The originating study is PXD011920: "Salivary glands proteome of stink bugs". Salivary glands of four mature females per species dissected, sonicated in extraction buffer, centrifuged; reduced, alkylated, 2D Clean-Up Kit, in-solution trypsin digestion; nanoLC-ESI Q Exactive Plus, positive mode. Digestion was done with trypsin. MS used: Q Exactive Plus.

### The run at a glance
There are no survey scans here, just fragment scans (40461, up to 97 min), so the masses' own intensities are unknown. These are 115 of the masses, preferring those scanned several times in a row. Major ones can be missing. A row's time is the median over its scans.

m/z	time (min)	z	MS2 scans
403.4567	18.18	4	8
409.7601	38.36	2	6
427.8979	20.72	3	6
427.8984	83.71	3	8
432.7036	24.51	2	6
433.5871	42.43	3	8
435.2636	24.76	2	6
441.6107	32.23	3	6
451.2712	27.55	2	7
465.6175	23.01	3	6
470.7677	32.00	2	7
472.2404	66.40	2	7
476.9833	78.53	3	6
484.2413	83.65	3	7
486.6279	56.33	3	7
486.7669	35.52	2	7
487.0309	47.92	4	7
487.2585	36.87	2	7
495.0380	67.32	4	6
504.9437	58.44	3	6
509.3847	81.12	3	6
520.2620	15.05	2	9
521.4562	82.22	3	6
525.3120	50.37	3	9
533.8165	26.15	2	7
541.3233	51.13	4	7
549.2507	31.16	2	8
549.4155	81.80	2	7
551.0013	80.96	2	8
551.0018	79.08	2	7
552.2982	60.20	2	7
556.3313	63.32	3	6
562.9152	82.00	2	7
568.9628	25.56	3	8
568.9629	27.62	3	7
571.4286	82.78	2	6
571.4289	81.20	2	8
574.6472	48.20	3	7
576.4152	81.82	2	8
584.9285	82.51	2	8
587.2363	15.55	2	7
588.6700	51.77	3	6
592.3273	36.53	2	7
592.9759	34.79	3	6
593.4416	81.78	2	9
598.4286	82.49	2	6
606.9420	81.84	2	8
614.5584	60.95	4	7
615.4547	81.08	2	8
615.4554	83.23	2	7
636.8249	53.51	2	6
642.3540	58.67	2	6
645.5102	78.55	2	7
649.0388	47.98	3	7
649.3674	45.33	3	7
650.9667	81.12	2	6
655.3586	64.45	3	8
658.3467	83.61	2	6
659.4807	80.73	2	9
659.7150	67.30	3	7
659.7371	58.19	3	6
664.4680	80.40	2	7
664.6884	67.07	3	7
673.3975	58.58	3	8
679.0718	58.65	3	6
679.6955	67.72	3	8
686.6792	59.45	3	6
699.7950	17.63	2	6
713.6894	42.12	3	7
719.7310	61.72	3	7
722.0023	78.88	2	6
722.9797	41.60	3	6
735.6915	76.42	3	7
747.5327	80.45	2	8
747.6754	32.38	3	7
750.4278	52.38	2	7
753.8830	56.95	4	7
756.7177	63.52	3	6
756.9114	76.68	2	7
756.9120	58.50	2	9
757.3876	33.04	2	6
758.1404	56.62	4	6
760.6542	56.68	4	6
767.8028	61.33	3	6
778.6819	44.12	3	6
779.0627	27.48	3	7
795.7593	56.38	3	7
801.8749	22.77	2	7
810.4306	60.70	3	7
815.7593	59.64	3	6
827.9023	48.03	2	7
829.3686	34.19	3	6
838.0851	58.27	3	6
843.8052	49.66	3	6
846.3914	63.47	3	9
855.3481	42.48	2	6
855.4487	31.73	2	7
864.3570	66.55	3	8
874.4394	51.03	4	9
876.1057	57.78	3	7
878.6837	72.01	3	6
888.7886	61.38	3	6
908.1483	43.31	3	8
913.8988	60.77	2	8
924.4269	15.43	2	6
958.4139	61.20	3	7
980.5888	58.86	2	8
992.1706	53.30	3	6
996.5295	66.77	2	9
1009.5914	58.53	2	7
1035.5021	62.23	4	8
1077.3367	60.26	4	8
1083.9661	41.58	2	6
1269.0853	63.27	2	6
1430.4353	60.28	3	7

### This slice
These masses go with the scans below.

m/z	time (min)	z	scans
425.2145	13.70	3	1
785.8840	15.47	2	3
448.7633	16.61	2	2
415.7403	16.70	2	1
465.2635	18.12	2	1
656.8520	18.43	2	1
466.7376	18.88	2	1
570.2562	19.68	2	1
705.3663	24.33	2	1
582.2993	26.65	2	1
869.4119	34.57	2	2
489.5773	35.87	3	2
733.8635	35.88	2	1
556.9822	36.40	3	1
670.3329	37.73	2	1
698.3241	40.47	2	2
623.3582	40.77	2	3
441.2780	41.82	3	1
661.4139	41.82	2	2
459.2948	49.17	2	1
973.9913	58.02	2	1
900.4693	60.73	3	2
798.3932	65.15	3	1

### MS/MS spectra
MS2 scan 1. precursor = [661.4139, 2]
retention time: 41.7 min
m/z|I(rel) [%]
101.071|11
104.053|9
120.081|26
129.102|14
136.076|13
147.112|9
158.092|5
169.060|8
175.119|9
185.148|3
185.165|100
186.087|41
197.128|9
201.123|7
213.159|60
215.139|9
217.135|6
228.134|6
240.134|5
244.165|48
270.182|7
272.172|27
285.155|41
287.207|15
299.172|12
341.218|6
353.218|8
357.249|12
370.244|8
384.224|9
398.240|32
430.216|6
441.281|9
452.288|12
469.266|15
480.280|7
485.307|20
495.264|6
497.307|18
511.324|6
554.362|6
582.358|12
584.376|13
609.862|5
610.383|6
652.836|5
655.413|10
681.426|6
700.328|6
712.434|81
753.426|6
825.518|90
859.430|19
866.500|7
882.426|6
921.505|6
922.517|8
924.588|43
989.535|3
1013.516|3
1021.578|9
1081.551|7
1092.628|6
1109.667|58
Proposed peptide: LVGQVLGAVGALPK
Confidence: very strong, 99%
Fragment assignments: 185.165 is a2, 825.518 is y9, 712.434 is y8, 213.159 is b2, 1109.667 is y12, 244.165 is y2, 924.588 is y10, 186.087 is int GQ, 285.155 is int VGQ, 398.240 is b4, 485.307 is y5, 497.307 is b5, 129.102 is y1-H2O, 584.376 is y6, 299.172 is int AVGA, 357.249 is y3, 101.071 is immonium Q, 655.413 is y7, 147.112 is y1, 384.224 is int VGQV, 370.244 is a4, 270.182 is b3, 480.280 is b5-NH3, 228.134 is int QV, 341.218 is int QVL, 158.092 is int GQ-CO

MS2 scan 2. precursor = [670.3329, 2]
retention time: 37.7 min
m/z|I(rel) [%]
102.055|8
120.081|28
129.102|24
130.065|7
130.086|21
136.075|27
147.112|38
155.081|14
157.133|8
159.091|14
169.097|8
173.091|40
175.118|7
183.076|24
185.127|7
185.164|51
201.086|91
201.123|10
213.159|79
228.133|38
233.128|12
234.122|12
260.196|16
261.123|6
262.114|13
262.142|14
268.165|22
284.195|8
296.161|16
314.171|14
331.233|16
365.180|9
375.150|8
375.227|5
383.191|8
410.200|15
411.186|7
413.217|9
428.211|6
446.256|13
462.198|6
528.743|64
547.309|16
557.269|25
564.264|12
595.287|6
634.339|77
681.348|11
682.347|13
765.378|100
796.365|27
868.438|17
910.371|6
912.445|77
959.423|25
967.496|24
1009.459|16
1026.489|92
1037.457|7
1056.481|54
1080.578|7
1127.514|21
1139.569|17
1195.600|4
Proposed peptide: EAINFMSTDALK
Confidence: very strong, 99%
Fragment assignments: 765.378 is y7, 1026.489 is y9, 201.086 is b2, 634.339 is y6, 912.445 is y8, 173.091 is a2, 147.112 is y1, 228.133 is int IN, 120.081 is immonium F, 557.269 is b5-H2O, 183.076 is b2-H2O, 129.102 is y1-H2O, 130.086 is y1-NH3, 1139.569 is y10, 1009.459 is y9-NH3, 260.196 is y2, 547.309 is y5, 296.161 is b3-H2O, 331.233 is y3, 410.200 is b4-H2O, 314.171 is b3, 446.256 is y4, 102.055 is a1, 157.133 is int AI-CO, 383.191 is y7++, 375.150 is int STDA, 411.186 is b4-NH3, 185.127 is int AI, 428.211 is b4

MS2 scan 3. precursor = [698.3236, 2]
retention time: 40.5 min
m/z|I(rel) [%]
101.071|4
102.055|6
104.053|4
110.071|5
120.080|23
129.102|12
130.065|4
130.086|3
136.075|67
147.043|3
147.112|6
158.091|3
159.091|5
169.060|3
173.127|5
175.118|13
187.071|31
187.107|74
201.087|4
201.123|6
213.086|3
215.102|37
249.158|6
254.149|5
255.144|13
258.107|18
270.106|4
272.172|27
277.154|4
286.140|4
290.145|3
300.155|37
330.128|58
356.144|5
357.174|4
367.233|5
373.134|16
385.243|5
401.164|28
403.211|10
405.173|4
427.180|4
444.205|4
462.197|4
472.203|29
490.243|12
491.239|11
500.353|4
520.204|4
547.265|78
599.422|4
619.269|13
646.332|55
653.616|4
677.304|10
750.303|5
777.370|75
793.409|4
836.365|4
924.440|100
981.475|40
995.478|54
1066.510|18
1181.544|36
Proposed peptide: DVDAAFMVGSMPR
Confidence: very strong, 99%
Fragment assignments: 924.440 is y8, 547.265 is y5, 777.370 is y7, 187.107 is a2, 330.128 is b3, 646.332 is y6, 995.478 is y9, 215.102 is b2, 1181.544 is y11, 187.071 is int DA, 472.203 is b5, 401.164 is b4, 272.172 is y2, 120.080 is immonium F, 1066.510 is y10, 258.107 is int DAA, 619.269 is b6, 175.118 is y1, 255.144 is y2-NH3, 490.243 is y4, 403.211 is y3, 750.303 is b7, 357.174 is int VDAA, 444.205 is a5, 286.140 is int VDA, 104.053 is immonium M, 405.173 is int DAAF, 158.091 is y1-NH3

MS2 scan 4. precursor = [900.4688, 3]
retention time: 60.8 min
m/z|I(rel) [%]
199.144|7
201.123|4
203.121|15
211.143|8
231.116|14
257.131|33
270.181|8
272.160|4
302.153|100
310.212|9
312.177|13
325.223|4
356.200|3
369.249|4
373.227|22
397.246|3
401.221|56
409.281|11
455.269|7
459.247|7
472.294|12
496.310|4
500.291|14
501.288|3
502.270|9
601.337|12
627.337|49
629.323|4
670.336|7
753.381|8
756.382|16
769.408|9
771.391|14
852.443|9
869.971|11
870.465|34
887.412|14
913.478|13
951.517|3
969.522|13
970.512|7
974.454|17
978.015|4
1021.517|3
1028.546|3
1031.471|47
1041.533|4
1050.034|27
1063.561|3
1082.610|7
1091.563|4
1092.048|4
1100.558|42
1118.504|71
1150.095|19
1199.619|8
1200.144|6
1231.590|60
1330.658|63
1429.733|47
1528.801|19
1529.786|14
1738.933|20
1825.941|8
Proposed peptide: GLMVVTGSESPIVVVLSGSMEPAFHR
Confidence: very strong, 99%
Fragment assignments: 302.153 is b3, 1118.504 is y10, 1330.658 is y12, 1231.590 is y11, 401.221 is b4, 627.337 is y5, 1031.471 is y9, 1429.733 is y13, 1100.558 is y21++, 257.131 is y4-NH3++, 1050.034 is y20++, 373.227 is a4, 1738.933 is y16, 1528.801 is y14, 1150.095 is y22++, 974.454 is y8, 756.382 is y6, 203.121 is int MV-CO, 500.291 is b5, 231.116 is int MV, 887.412 is y7, 312.177 is y2, 913.478 is y17++, 472.294 is a5, 601.337 is b6, 869.971 is y16++, 409.281 is int PIVV, 310.212 is int PIV, 1825.941 is y17, 1199.619 is y23++, 211.143 is int PI, 459.247 is y3, 199.144 is int VV, 201.123 is int VT, 1092.048 is y21-NH3++, 1041.533 is y20-NH3++, 1091.563 is y21-H2O++, 978.015 is y18++, 397.246 is int SPIV, 1021.517 is y19++

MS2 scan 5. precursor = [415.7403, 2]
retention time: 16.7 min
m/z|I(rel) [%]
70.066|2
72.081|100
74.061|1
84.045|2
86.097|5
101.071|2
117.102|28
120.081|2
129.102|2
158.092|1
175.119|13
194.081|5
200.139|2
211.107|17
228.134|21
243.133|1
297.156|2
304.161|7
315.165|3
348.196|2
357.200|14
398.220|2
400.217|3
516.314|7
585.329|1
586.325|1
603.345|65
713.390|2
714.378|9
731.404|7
Proposed peptide: VQSVLER
Confidence: moderate, 80%
Fragment assignments: 72.081 is immonium V, 603.345 is y5, 228.134 is b2, 211.107 is b2-NH3, 357.200 is y6-H2O++, 175.119 is y1, 714.378 is y6-NH3, 516.314 is y4, 304.161 is y2, 731.404 is y6, 86.097 is immonium L/I, 400.217 is y3-NH3, 315.165 is b3, 200.139 is a2, 297.156 is b3-H2O, 713.390 is y6-H2O, 101.071 is immonium Q, 84.045 is immonium E-H2O, 243.133 is int LE, 585.329 is y5-H2O, 158.092 is y1-NH3

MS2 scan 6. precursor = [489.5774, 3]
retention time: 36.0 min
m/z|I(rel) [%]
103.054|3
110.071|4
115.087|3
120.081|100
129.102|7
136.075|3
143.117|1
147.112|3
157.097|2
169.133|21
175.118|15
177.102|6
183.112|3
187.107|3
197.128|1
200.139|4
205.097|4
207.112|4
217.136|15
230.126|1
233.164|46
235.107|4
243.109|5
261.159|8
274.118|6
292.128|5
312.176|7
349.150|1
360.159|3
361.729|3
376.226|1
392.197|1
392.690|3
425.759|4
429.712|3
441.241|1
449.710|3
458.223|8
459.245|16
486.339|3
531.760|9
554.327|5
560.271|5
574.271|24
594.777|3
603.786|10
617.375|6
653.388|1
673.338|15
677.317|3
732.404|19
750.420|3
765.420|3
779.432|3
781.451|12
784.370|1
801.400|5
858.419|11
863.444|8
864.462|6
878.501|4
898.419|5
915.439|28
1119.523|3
Proposed peptide: LFSGFGGQVDFHR
Confidence: very strong, 99%
Fragment assignments: 120.081 is immonium F, 233.164 is a2, 915.439 is y8, 574.271 is y4, 459.245 is y3, 673.338 is y5, 175.118 is y1, 858.419 is y7, 603.786 is y11++, 531.760 is y9++, 261.159 is b2, 458.223 is y8++, 312.176 is y2, 177.102 is int GF-CO, 274.118 is int FSG-H2O, 801.400 is y6, 243.109 is int GGQ, 292.128 is int FSG, 560.271 is y10++, 898.419 is y8-NH3, 205.097 is int GF, 235.107 is int FS, 207.112 is int FS-CO, 110.071 is immonium H, 594.777 is y11-H2O++, 429.712 is y7++, 392.690 is y6-NH3++, 449.710 is y8-NH3++, 1119.523 is y10, 677.317 is y12++, 349.150 is int SGFG, 392.197 is y6-H2O++, 230.126 is y3++, 784.370 is y6-NH3

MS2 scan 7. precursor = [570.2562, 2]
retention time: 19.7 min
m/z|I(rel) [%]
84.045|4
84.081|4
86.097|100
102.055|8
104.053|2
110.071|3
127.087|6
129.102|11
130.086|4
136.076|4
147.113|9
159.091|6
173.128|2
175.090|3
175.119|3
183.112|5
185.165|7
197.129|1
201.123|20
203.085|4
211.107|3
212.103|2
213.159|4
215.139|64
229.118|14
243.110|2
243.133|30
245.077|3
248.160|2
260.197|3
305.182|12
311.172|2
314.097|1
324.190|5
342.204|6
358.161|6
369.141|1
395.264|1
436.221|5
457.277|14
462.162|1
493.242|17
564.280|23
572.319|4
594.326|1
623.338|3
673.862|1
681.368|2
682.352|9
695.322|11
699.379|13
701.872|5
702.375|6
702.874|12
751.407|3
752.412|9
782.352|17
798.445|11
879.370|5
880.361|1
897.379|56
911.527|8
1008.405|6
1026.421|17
Proposed peptide: LEDSMAGMGTK
Confidence: very strong, 99%
Fragment assignments: 86.097 is immonium L/I, 215.139 is a2, 897.379 is y9, 243.133 is b2, 564.280 is y6, 493.242 is y5, 782.352 is y8, 1026.421 is y10, 305.182 is y3, 129.102 is y1-H2O, 695.322 is y7, 147.113 is y1, 102.055 is immonium E, 1008.405 is y10-H2O, 358.161 is b3, 436.221 is y4, 879.370 is y9-H2O, 84.081 is immonium K-NH3, 130.086 is y1-NH3, 84.045 is immonium E-H2O, 203.085 is int MA, 175.090 is int MA-CO, 245.077 is int ED, 104.053 is immonium M, 248.160 is y2

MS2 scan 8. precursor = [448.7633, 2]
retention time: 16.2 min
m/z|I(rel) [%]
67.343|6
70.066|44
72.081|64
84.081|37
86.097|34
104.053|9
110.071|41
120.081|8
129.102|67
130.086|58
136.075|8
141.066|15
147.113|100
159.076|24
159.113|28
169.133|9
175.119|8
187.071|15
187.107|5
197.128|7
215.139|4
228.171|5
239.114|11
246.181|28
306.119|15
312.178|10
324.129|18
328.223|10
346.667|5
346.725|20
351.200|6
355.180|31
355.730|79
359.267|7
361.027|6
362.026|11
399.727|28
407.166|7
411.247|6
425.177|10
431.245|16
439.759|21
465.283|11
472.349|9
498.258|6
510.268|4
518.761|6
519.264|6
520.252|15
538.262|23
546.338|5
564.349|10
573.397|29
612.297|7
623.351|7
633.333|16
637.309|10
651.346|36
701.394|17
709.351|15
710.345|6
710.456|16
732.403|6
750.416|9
Proposed peptide: GEHTLLVK
Confidence: very strong, 99%
Fragment assignments: 147.113 is y1, 355.730 is y6++, 129.102 is y1-H2O, 72.081 is immonium V, 130.086 is y1-NH3, 110.071 is immonium H, 84.081 is immonium K-NH3, 651.346 is b6, 86.097 is immonium L/I, 573.397 is y5, 246.181 is y2, 159.076 is a2, 538.262 is b5, 439.759 is parent-H2O++, 346.725 is y6-H2O++, 324.129 is b3, 710.456 is y6, 633.333 is b6-H2O, 306.119 is b3-H2O, 520.252 is b5-H2O, 187.071 is b2, 239.114 is int HT, 465.283 is int HTLL, 328.223 is int TLL, 425.177 is b4, 750.416 is b7, 472.349 is y4, 359.267 is y3, 623.351 is a6, 197.128 is int TL-H2O, 407.166 is b4-H2O, 732.403 is b7-H2O, 411.247 is y7-H2O++, 228.171 is y2-H2O, 215.139 is int TL, 510.268 is a5

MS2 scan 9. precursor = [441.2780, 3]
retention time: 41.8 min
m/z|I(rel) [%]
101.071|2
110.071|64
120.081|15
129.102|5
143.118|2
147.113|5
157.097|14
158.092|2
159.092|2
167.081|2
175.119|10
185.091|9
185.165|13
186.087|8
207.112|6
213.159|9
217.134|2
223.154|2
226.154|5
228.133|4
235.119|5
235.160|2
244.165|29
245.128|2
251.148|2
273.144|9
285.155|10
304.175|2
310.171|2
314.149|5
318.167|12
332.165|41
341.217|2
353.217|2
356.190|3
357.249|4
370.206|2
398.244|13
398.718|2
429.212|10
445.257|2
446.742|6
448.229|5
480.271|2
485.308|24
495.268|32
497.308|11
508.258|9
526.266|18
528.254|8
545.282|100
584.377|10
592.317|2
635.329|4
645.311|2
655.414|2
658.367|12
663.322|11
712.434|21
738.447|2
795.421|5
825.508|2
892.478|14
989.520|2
Same neutral mass as scan 1, at another charge and at about the same time. Recurring here: that scan's y1, y2, y3, y5, y6, y7, y8 and y9.
Proposed peptide: LVGQVLGAVGALPK
Confidence: very strong, 99%
Fragment assignments: 244.165 is y2, 485.308 is y5, 712.434 is y8, 398.244 is b4, 185.165 is a2, 497.308 is b5, 584.377 is y6, 285.155 is int VGQ, 213.159 is b2, 226.154 is y2-H2O, 147.113 is y1, 129.102 is y1-H2O, 228.133 is int GAV, 357.249 is y3, 655.414 is y7, 101.071 is immonium Q, 738.447 is b8, 825.508 is y9, 341.217 is int QVL

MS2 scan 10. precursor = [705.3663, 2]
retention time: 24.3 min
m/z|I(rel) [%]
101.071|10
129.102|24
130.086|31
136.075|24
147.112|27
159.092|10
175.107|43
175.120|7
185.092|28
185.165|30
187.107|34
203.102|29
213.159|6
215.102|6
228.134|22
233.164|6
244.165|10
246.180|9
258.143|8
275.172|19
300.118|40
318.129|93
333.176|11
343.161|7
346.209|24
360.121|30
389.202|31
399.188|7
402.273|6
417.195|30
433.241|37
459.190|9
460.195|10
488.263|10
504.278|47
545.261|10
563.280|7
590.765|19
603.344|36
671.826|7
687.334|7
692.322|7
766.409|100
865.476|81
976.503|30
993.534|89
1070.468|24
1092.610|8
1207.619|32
Proposed peptide: TTDVQVYVASAQK
Confidence: very strong, 99%
Fragment assignments: 766.409 is y7, 318.129 is b3, 993.534 is y9, 865.476 is y8, 504.278 is y5, 175.107 is a2, 300.118 is b3-H2O, 433.241 is y4, 603.344 is y6, 187.107 is int DV-CO, 1207.619 is y11, 130.086 is y1-NH3, 389.202 is a4, 976.503 is y9-NH3, 417.195 is b4, 203.102 is b2, 185.092 is b2-H2O, 147.112 is y1, 346.209 is y3, 129.102 is y1-H2O, 136.075 is immonium Y, 228.134 is int VQ, 275.172 is y2, 101.071 is immonium Q, 488.263 is y9-H2O++, 545.261 is b5, 1092.610 is y10, 258.143 is y2-NH3, 399.188 is b4-H2O, 343.161 is int DVQ, 215.102 is int DV

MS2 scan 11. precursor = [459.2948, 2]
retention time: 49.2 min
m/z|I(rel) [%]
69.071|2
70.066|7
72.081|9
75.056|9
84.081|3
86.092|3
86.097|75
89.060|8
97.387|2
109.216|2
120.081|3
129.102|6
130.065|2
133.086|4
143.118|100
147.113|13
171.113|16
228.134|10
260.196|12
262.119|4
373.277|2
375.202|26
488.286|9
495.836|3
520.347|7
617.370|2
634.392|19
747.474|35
Proposed peptide: GIINFILK
Confidence: very strong, 99%
Fragment assignments: 143.118 is a2, 86.097 is immonium L/I, 747.474 is y6, 375.202 is int INF, 634.392 is y5, 171.113 is b2, 147.113 is y1, 260.196 is y2, 228.134 is int IN, 488.286 is int IINF, 520.347 is y4, 129.102 is y1-H2O, 262.119 is int NF, 120.081 is immonium F, 84.081 is immonium K-NH3, 373.277 is y3, 617.370 is y5-NH3

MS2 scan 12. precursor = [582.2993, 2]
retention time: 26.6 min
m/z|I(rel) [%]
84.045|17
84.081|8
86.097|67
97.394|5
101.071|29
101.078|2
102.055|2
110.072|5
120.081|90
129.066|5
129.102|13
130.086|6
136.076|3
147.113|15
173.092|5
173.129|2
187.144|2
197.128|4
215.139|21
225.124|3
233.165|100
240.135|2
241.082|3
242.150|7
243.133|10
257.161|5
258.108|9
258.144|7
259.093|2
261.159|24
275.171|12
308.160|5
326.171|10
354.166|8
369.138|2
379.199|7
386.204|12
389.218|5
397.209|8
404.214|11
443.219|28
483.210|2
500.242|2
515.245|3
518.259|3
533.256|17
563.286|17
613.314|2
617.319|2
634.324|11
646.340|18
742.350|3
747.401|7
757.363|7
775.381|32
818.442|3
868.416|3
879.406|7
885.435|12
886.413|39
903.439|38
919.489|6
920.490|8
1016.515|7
Proposed peptide: FLQELEEQK
Confidence: very strong, 99%
Fragment assignments: 233.165 is a2, 120.081 is immonium F, 86.097 is immonium L/I, 886.413 is y7-NH3, 903.439 is y7, 775.381 is y6, 101.071 is immonium Q, 443.219 is y7-H2O++, 261.159 is b2, 215.139 is int EL-CO, 646.340 is y5, 533.256 is y4, 84.045 is immonium E-H2O, 147.113 is y1, 129.102 is y1-H2O, 275.171 is y2, 386.204 is y3-H2O, 885.435 is y7-H2O, 404.214 is y3, 243.133 is int EL, 258.108 is int QE, 84.081 is immonium K-NH3, 1016.515 is y8, 258.144 is y2-NH3, 242.150 is int LQ, 130.086 is y1-NH3, 257.161 is y2-H2O, 389.218 is b3, 241.082 is int EE-H2O, 225.124 is int EL-H2O, 515.245 is y4-H2O, 518.259 is b4, 259.093 is int EE, 102.055 is immonium E

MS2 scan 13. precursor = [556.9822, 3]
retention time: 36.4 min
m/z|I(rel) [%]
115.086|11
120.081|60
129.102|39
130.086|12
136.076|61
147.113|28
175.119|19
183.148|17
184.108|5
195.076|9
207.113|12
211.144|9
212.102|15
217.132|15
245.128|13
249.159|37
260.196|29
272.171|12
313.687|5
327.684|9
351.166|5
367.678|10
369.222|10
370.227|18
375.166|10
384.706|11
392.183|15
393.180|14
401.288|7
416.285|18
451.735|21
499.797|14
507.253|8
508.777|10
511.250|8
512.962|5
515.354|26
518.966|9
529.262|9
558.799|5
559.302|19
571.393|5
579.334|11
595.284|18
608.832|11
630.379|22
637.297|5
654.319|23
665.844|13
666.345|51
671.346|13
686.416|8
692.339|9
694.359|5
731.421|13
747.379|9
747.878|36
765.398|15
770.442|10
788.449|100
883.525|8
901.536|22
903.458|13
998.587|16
Proposed peptide: NPSKPFPLGTDVGVLK
Confidence: very strong, 99%
Fragment assignments: 788.449 is y8, 120.081 is immonium F, 129.102 is y1-H2O, 260.196 is y2, 147.113 is y1, 515.354 is y5, 654.319 is b6-NH3, 901.536 is y9, 630.379 is y6, 416.285 is y4, 183.148 is int PL-CO, 998.587 is y10, 217.132 is int PF-CO, 212.102 is b2, 499.797 is y10++, 671.346 is b6, 731.421 is y7, 245.128 is int PF, 130.086 is y1-NH3, 384.706 is b7++, 770.442 is y8-H2O, 211.144 is int PL, 195.076 is b2-NH3, 518.966 is y15+++, 883.525 is y9-H2O, 507.253 is b5-NH3, 184.108 is a2

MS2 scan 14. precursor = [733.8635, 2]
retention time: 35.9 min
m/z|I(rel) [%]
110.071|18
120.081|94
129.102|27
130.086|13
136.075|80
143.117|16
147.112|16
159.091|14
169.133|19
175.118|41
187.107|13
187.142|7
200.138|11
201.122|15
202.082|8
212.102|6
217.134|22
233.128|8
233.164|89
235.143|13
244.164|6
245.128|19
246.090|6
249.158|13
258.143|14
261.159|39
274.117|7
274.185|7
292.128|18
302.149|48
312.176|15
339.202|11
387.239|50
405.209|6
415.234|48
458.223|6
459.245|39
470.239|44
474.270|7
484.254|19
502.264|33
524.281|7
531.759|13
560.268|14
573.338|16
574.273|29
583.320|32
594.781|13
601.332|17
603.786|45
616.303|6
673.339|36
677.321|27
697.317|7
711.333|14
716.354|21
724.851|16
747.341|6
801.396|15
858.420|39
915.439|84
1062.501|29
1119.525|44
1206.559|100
Same neutral mass as scan 6, in a different charge state and at about the same time. Shared peaks include scan 6's y7, y8, y8++, y9++, y10, y10++, y11++ and y12++.
Proposed peptide: LFSGFGGQVDFHR
Confidence: very strong, 99%
Fragment assignments: 1206.559 is y11, 120.081 is immonium F, 233.164 is a2, 915.439 is y8, 603.786 is y11++, 1119.525 is y10, 175.118 is y1, 858.420 is y7, 459.245 is y3, 261.159 is b2, 673.339 is y5, 1062.501 is y9, 574.273 is y4, 677.321 is y12++, 292.128 is int FSG, 110.071 is immonium H, 724.851 is parent-H2O++, 312.176 is y2, 801.396 is y6, 560.268 is y10++, 531.759 is y9++, 594.781 is y11-H2O++, 274.117 is int FSG-H2O, 458.223 is y8++, 405.209 is b4

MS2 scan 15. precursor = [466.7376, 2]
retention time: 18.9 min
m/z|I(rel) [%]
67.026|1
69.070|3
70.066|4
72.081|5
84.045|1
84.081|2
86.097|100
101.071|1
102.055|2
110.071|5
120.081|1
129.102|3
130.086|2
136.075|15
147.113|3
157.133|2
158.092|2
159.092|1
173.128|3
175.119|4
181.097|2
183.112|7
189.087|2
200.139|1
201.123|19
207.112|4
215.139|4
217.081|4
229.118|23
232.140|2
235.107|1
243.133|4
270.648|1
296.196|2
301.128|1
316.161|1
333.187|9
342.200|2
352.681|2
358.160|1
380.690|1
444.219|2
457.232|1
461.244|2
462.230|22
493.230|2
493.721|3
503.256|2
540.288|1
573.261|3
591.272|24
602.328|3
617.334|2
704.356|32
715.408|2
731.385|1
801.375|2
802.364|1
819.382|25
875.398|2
Proposed peptide: IDLEETGR
Confidence: very strong, 99%
Fragment assignments: 86.097 is immonium L/I, 704.356 is y6, 819.382 is y7, 591.272 is y5, 229.118 is b2, 462.230 is y4, 201.123 is a2, 333.187 is y3, 243.133 is int LE, 175.119 is y1, 215.139 is int LE-CO, 573.261 is y5-H2O, 342.200 is b3, 232.140 is y2, 352.681 is y6++, 444.219 is y4-H2O, 801.375 is y7-H2O, 158.092 is y1-NH3, 102.055 is immonium E, 84.045 is immonium E-H2O, 316.161 is y3-NH3, 358.160 is int DLE

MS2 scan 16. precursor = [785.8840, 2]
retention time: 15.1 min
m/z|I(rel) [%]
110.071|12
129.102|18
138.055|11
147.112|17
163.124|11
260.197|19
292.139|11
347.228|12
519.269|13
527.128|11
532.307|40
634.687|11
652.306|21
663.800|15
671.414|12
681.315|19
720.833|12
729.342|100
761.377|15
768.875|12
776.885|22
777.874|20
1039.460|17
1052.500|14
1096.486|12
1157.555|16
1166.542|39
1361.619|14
Proposed peptide: not identified

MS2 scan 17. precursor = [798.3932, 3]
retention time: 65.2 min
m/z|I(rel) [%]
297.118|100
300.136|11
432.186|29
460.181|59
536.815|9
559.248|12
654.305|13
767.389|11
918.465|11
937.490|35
Proposed peptide: (pyro)-QGQYVPMAIEEQVAVIYC(cam)GVR
Confidence: strong, 90%
Fragment assignments: 297.118 is b3, 460.181 is b4, 937.490 is y8, 432.186 is a4, 654.305 is y5, 559.248 is b5, 300.136 is int PMA, 767.389 is y6

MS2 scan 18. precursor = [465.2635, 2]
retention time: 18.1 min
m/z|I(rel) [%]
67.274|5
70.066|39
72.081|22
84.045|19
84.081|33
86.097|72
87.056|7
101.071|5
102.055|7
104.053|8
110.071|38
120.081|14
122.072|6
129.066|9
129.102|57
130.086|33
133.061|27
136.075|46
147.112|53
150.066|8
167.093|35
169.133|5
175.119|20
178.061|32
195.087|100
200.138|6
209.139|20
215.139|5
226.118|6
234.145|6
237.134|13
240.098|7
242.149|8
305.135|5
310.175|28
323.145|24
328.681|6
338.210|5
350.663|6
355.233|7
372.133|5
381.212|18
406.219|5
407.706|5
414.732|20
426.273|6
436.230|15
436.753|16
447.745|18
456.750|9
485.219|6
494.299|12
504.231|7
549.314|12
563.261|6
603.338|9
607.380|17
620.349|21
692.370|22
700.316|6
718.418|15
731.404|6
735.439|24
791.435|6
Proposed peptide: GHQLLAYK
Confidence: very strong, 99%
Fragment assignments: 195.087 is b2, 86.097 is immonium L/I, 129.102 is y1-H2O, 147.112 is y1, 136.075 is immonium Y, 110.071 is immonium H, 167.093 is a2, 84.081 is immonium K-NH3, 130.086 is y1-NH3, 310.175 is y2, 735.439 is y6, 323.145 is b3, 620.349 is b6, 84.045 is immonium Q-NH3, 381.212 is y3, 607.380 is y5, 436.753 is y7++, 718.418 is y6-NH3, 436.230 is b4, 549.314 is b5, 494.299 is y4, 456.750 is parent-NH3++, 242.149 is int QL, 355.233 is int QLL, 426.273 is int QLLA, 101.071 is immonium Q, 305.135 is b3-H2O

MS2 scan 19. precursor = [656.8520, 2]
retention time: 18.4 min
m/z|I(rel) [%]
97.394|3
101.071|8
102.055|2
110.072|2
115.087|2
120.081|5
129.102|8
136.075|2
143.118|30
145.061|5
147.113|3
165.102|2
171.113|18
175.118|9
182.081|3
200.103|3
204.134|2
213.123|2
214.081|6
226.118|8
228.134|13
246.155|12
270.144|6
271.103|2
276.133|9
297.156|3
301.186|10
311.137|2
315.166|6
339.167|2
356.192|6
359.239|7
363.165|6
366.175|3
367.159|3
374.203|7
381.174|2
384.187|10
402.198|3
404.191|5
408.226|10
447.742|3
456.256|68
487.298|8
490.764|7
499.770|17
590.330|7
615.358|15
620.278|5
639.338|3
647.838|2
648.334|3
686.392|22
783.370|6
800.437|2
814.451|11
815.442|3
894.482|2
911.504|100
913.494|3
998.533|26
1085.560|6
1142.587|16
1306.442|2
Proposed peptide: GLGSSPQAQQIAR
Confidence: very strong, 99%
Fragment assignments: 911.504 is y8, 456.256 is y8++, 143.118 is a2, 998.533 is y9, 686.392 is y6, 171.113 is b2, 499.770 is y9++, 1142.587 is y11, 615.358 is y5, 228.134 is b3, 246.155 is y2, 814.451 is y7, 384.187 is b5-H2O, 175.118 is y1, 101.071 is immonium Q, 226.118 is int PQ, 487.298 is y4, 374.203 is a5, 359.239 is y3, 490.764 is y9-H2O++, 1085.560 is y10, 315.166 is b4, 145.061 is int GS, 297.156 is b4-H2O, 200.103 is int QA, 447.742 is y8-NH3++, 648.334 is parent-NH3++, 402.198 is b5, 894.482 is y8-NH3

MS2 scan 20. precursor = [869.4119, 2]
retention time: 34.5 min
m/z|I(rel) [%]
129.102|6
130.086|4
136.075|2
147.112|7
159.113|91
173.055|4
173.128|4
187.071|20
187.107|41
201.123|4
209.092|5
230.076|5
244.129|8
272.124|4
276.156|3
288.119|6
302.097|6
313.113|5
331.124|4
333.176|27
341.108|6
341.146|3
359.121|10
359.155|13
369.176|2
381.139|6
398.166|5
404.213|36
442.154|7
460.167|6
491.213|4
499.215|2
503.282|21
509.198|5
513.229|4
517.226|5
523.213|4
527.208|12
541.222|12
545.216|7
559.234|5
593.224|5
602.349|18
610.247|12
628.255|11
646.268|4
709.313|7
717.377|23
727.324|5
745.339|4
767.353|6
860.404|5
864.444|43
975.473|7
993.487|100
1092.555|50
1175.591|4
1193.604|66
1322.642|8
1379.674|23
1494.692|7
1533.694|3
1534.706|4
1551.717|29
Proposed peptide: SVGDGETVEFDVVAGEK
Confidence: very strong, 99%
Fragment assignments: 993.487 is y9, 159.113 is a2, 1193.604 is y11, 1092.555 is y10, 864.444 is y8, 187.107 is b2, 404.213 is y4, 1551.717 is y15, 333.176 is y3, 1379.674 is y13, 717.377 is y7, 503.282 is y5, 187.071 is int GE, 602.349 is y6, 359.155 is b4, 527.208 is b6-H2O, 628.255 is b7-H2O, 359.121 is int GDGE, 244.129 is b3, 1322.642 is y12, 545.216 is b6, 147.112 is y1, 1494.692 is y14, 975.473 is y9-H2O, 767.353 is y15-H2O++, 129.102 is y1-H2O, 302.097 is int DGE, 288.119 is int GET, 727.324 is b8-H2O, 860.404 is parent-H2O++, 398.166 is b5-H2O, 517.226 is a6, 230.076 is int GDG, 646.268 is b7, 1534.706 is y15-H2O iso1, 272.124 is int VGD, 173.055 is int GD, 491.213 is int VEFD, 745.339 is b8, 130.086 is y1-NH3, 1175.591 is y11-H2O, 201.123 is int TV, 173.128 is int TV-CO, 341.146 is b4-H2O, 1533.694 is y15-H2O, 276.156 is y2

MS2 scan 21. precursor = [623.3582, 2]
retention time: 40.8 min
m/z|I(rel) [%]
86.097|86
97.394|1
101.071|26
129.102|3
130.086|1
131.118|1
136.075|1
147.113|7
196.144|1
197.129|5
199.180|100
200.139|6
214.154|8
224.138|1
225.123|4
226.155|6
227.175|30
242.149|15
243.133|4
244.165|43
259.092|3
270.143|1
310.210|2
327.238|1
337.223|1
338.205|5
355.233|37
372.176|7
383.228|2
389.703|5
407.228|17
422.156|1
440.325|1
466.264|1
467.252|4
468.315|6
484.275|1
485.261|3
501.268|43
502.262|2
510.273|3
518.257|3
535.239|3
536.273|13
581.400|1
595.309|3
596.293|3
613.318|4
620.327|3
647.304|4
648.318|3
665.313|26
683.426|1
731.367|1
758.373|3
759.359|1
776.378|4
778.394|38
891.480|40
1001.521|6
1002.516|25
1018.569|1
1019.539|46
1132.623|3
Proposed peptide: LIQLIEEYPK
Confidence: weak, 50%
Close rivals: LIQLLEEYPK (weak, 50%)
The sequence fits with Ile and with Leu.
Fragment assignments (top candidate): 199.180 is a2, 86.097 is immonium L/I, 1019.539 is y8, 244.165 is y2, 501.268 is y8-H2O++, 891.480 is y7, 778.394 is y6, 355.233 is b3, 227.175 is b2, 101.071 is immonium Q, 665.313 is y5, 1002.516 is y8-NH3, 407.228 is y3, 242.149 is int IQ, 536.273 is y4, 214.154 is int IQ-CO, 147.113 is y1, 372.176 is int IEE, 226.155 is y2-H2O, 1001.521 is y8-H2O, 468.315 is b4, 338.205 is b3-NH3, 389.703 is y6++, 243.133 is int IE, 647.304 is y5-H2O, 225.123 is int IE-H2O, 129.102 is y1-H2O, 510.273 is y8++, 259.092 is int EE, 485.261 is int LIEE, 518.257 is y4-H2O, 535.239 is int IEEY, 1132.623 is y9, 484.275 is int QLIE, 440.325 is a4, 136.075 is immonium Y, 327.238 is a3, 130.086 is y1-NH3, 422.156 is int EEY, 581.400 is b5, 337.223 is b3-H2O

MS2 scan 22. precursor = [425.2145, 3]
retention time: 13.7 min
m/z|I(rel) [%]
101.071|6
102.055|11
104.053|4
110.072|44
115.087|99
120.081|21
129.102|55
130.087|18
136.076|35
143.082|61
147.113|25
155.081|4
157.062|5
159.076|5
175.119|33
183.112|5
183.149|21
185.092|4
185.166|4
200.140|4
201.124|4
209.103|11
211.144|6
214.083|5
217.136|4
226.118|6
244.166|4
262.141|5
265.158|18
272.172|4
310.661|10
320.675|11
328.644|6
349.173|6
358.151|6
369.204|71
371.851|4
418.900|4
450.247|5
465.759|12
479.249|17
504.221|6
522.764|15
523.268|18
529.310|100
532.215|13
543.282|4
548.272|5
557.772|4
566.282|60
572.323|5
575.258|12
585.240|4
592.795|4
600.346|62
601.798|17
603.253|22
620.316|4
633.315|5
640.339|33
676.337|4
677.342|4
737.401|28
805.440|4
Proposed peptide: AASSGYHAPASVR
Confidence: very strong, 99%
Fragment assignments: 529.310 is y5, 115.087 is a2, 369.204 is y7++, 600.346 is y6, 143.082 is b2, 566.282 is y11++, 110.072 is immonium H, 136.076 is immonium Y, 175.119 is y1, 737.401 is y7, 523.268 is y10++ iso1, 265.158 is y5++, 479.249 is y9++, 601.798 is y12++, 522.764 is y10++, 209.103 is int HA, 358.151 is int GYH, 328.644 is b7-H2O++, 159.076 is int AS, 557.772 is y11-NH3++, 592.795 is y12-H2O++

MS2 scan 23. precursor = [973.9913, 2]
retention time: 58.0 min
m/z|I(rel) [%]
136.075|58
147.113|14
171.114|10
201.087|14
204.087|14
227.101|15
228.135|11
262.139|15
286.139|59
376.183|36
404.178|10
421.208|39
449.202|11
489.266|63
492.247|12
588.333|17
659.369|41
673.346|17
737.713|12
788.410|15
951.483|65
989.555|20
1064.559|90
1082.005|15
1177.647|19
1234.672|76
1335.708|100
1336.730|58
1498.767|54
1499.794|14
Proposed peptide: GLDYYTGIIYEAVINDK
Confidence: very strong, 99%
Fragment assignments: 1335.708 is y12, 1064.559 is y9, 1234.672 is y11, 951.483 is y8, 489.266 is y4, 286.139 is b3, 136.075 is immonium Y, 1498.767 is y13, 659.369 is y6, 421.208 is a4, 376.183 is y3, 1177.647 is y10, 588.333 is y5, 788.410 is y7, 262.139 is y2, 201.087 is int EA, 147.113 is y1, 449.202 is b4, 228.135 is int IN, 171.114 is b2

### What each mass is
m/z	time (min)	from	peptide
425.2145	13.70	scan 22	AASSGYHAPASVR
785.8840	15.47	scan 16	unassigned
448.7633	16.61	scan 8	GEHTLLVK
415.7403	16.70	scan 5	VQSVLER (uncertain)
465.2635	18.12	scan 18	GHQLLAYK
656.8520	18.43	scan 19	GLGSSPQAQQIAR
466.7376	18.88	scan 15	IDLEETGR
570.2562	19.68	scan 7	LEDSMAGMGTK
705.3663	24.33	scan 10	TTDVQVYVASAQK
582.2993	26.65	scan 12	FLQELEEQK
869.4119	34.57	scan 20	SVGDGETVEFDVVAGEK
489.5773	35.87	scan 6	LFSGFGGQVDFHR
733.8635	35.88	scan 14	LFSGFGGQVDFHR
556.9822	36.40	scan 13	NPSKPFPLGTDVGVLK
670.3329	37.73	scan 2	EAINFMSTDALK
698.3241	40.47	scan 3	DVDAAFMVGSMPR
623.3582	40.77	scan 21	LIQLIEEYPK (I or L uncertain)
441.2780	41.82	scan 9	LVGQVLGAVGALPK
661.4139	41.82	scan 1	LVGQVLGAVGALPK
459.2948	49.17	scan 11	GIINFILK
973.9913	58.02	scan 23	GLDYYTGIIYEAVINDK
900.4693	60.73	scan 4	GLMVVTGSESPIVVVLSGSMEPAFHR
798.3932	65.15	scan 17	(pyro)-QGQYVPMAIEEQVAVIYC(cam)GVR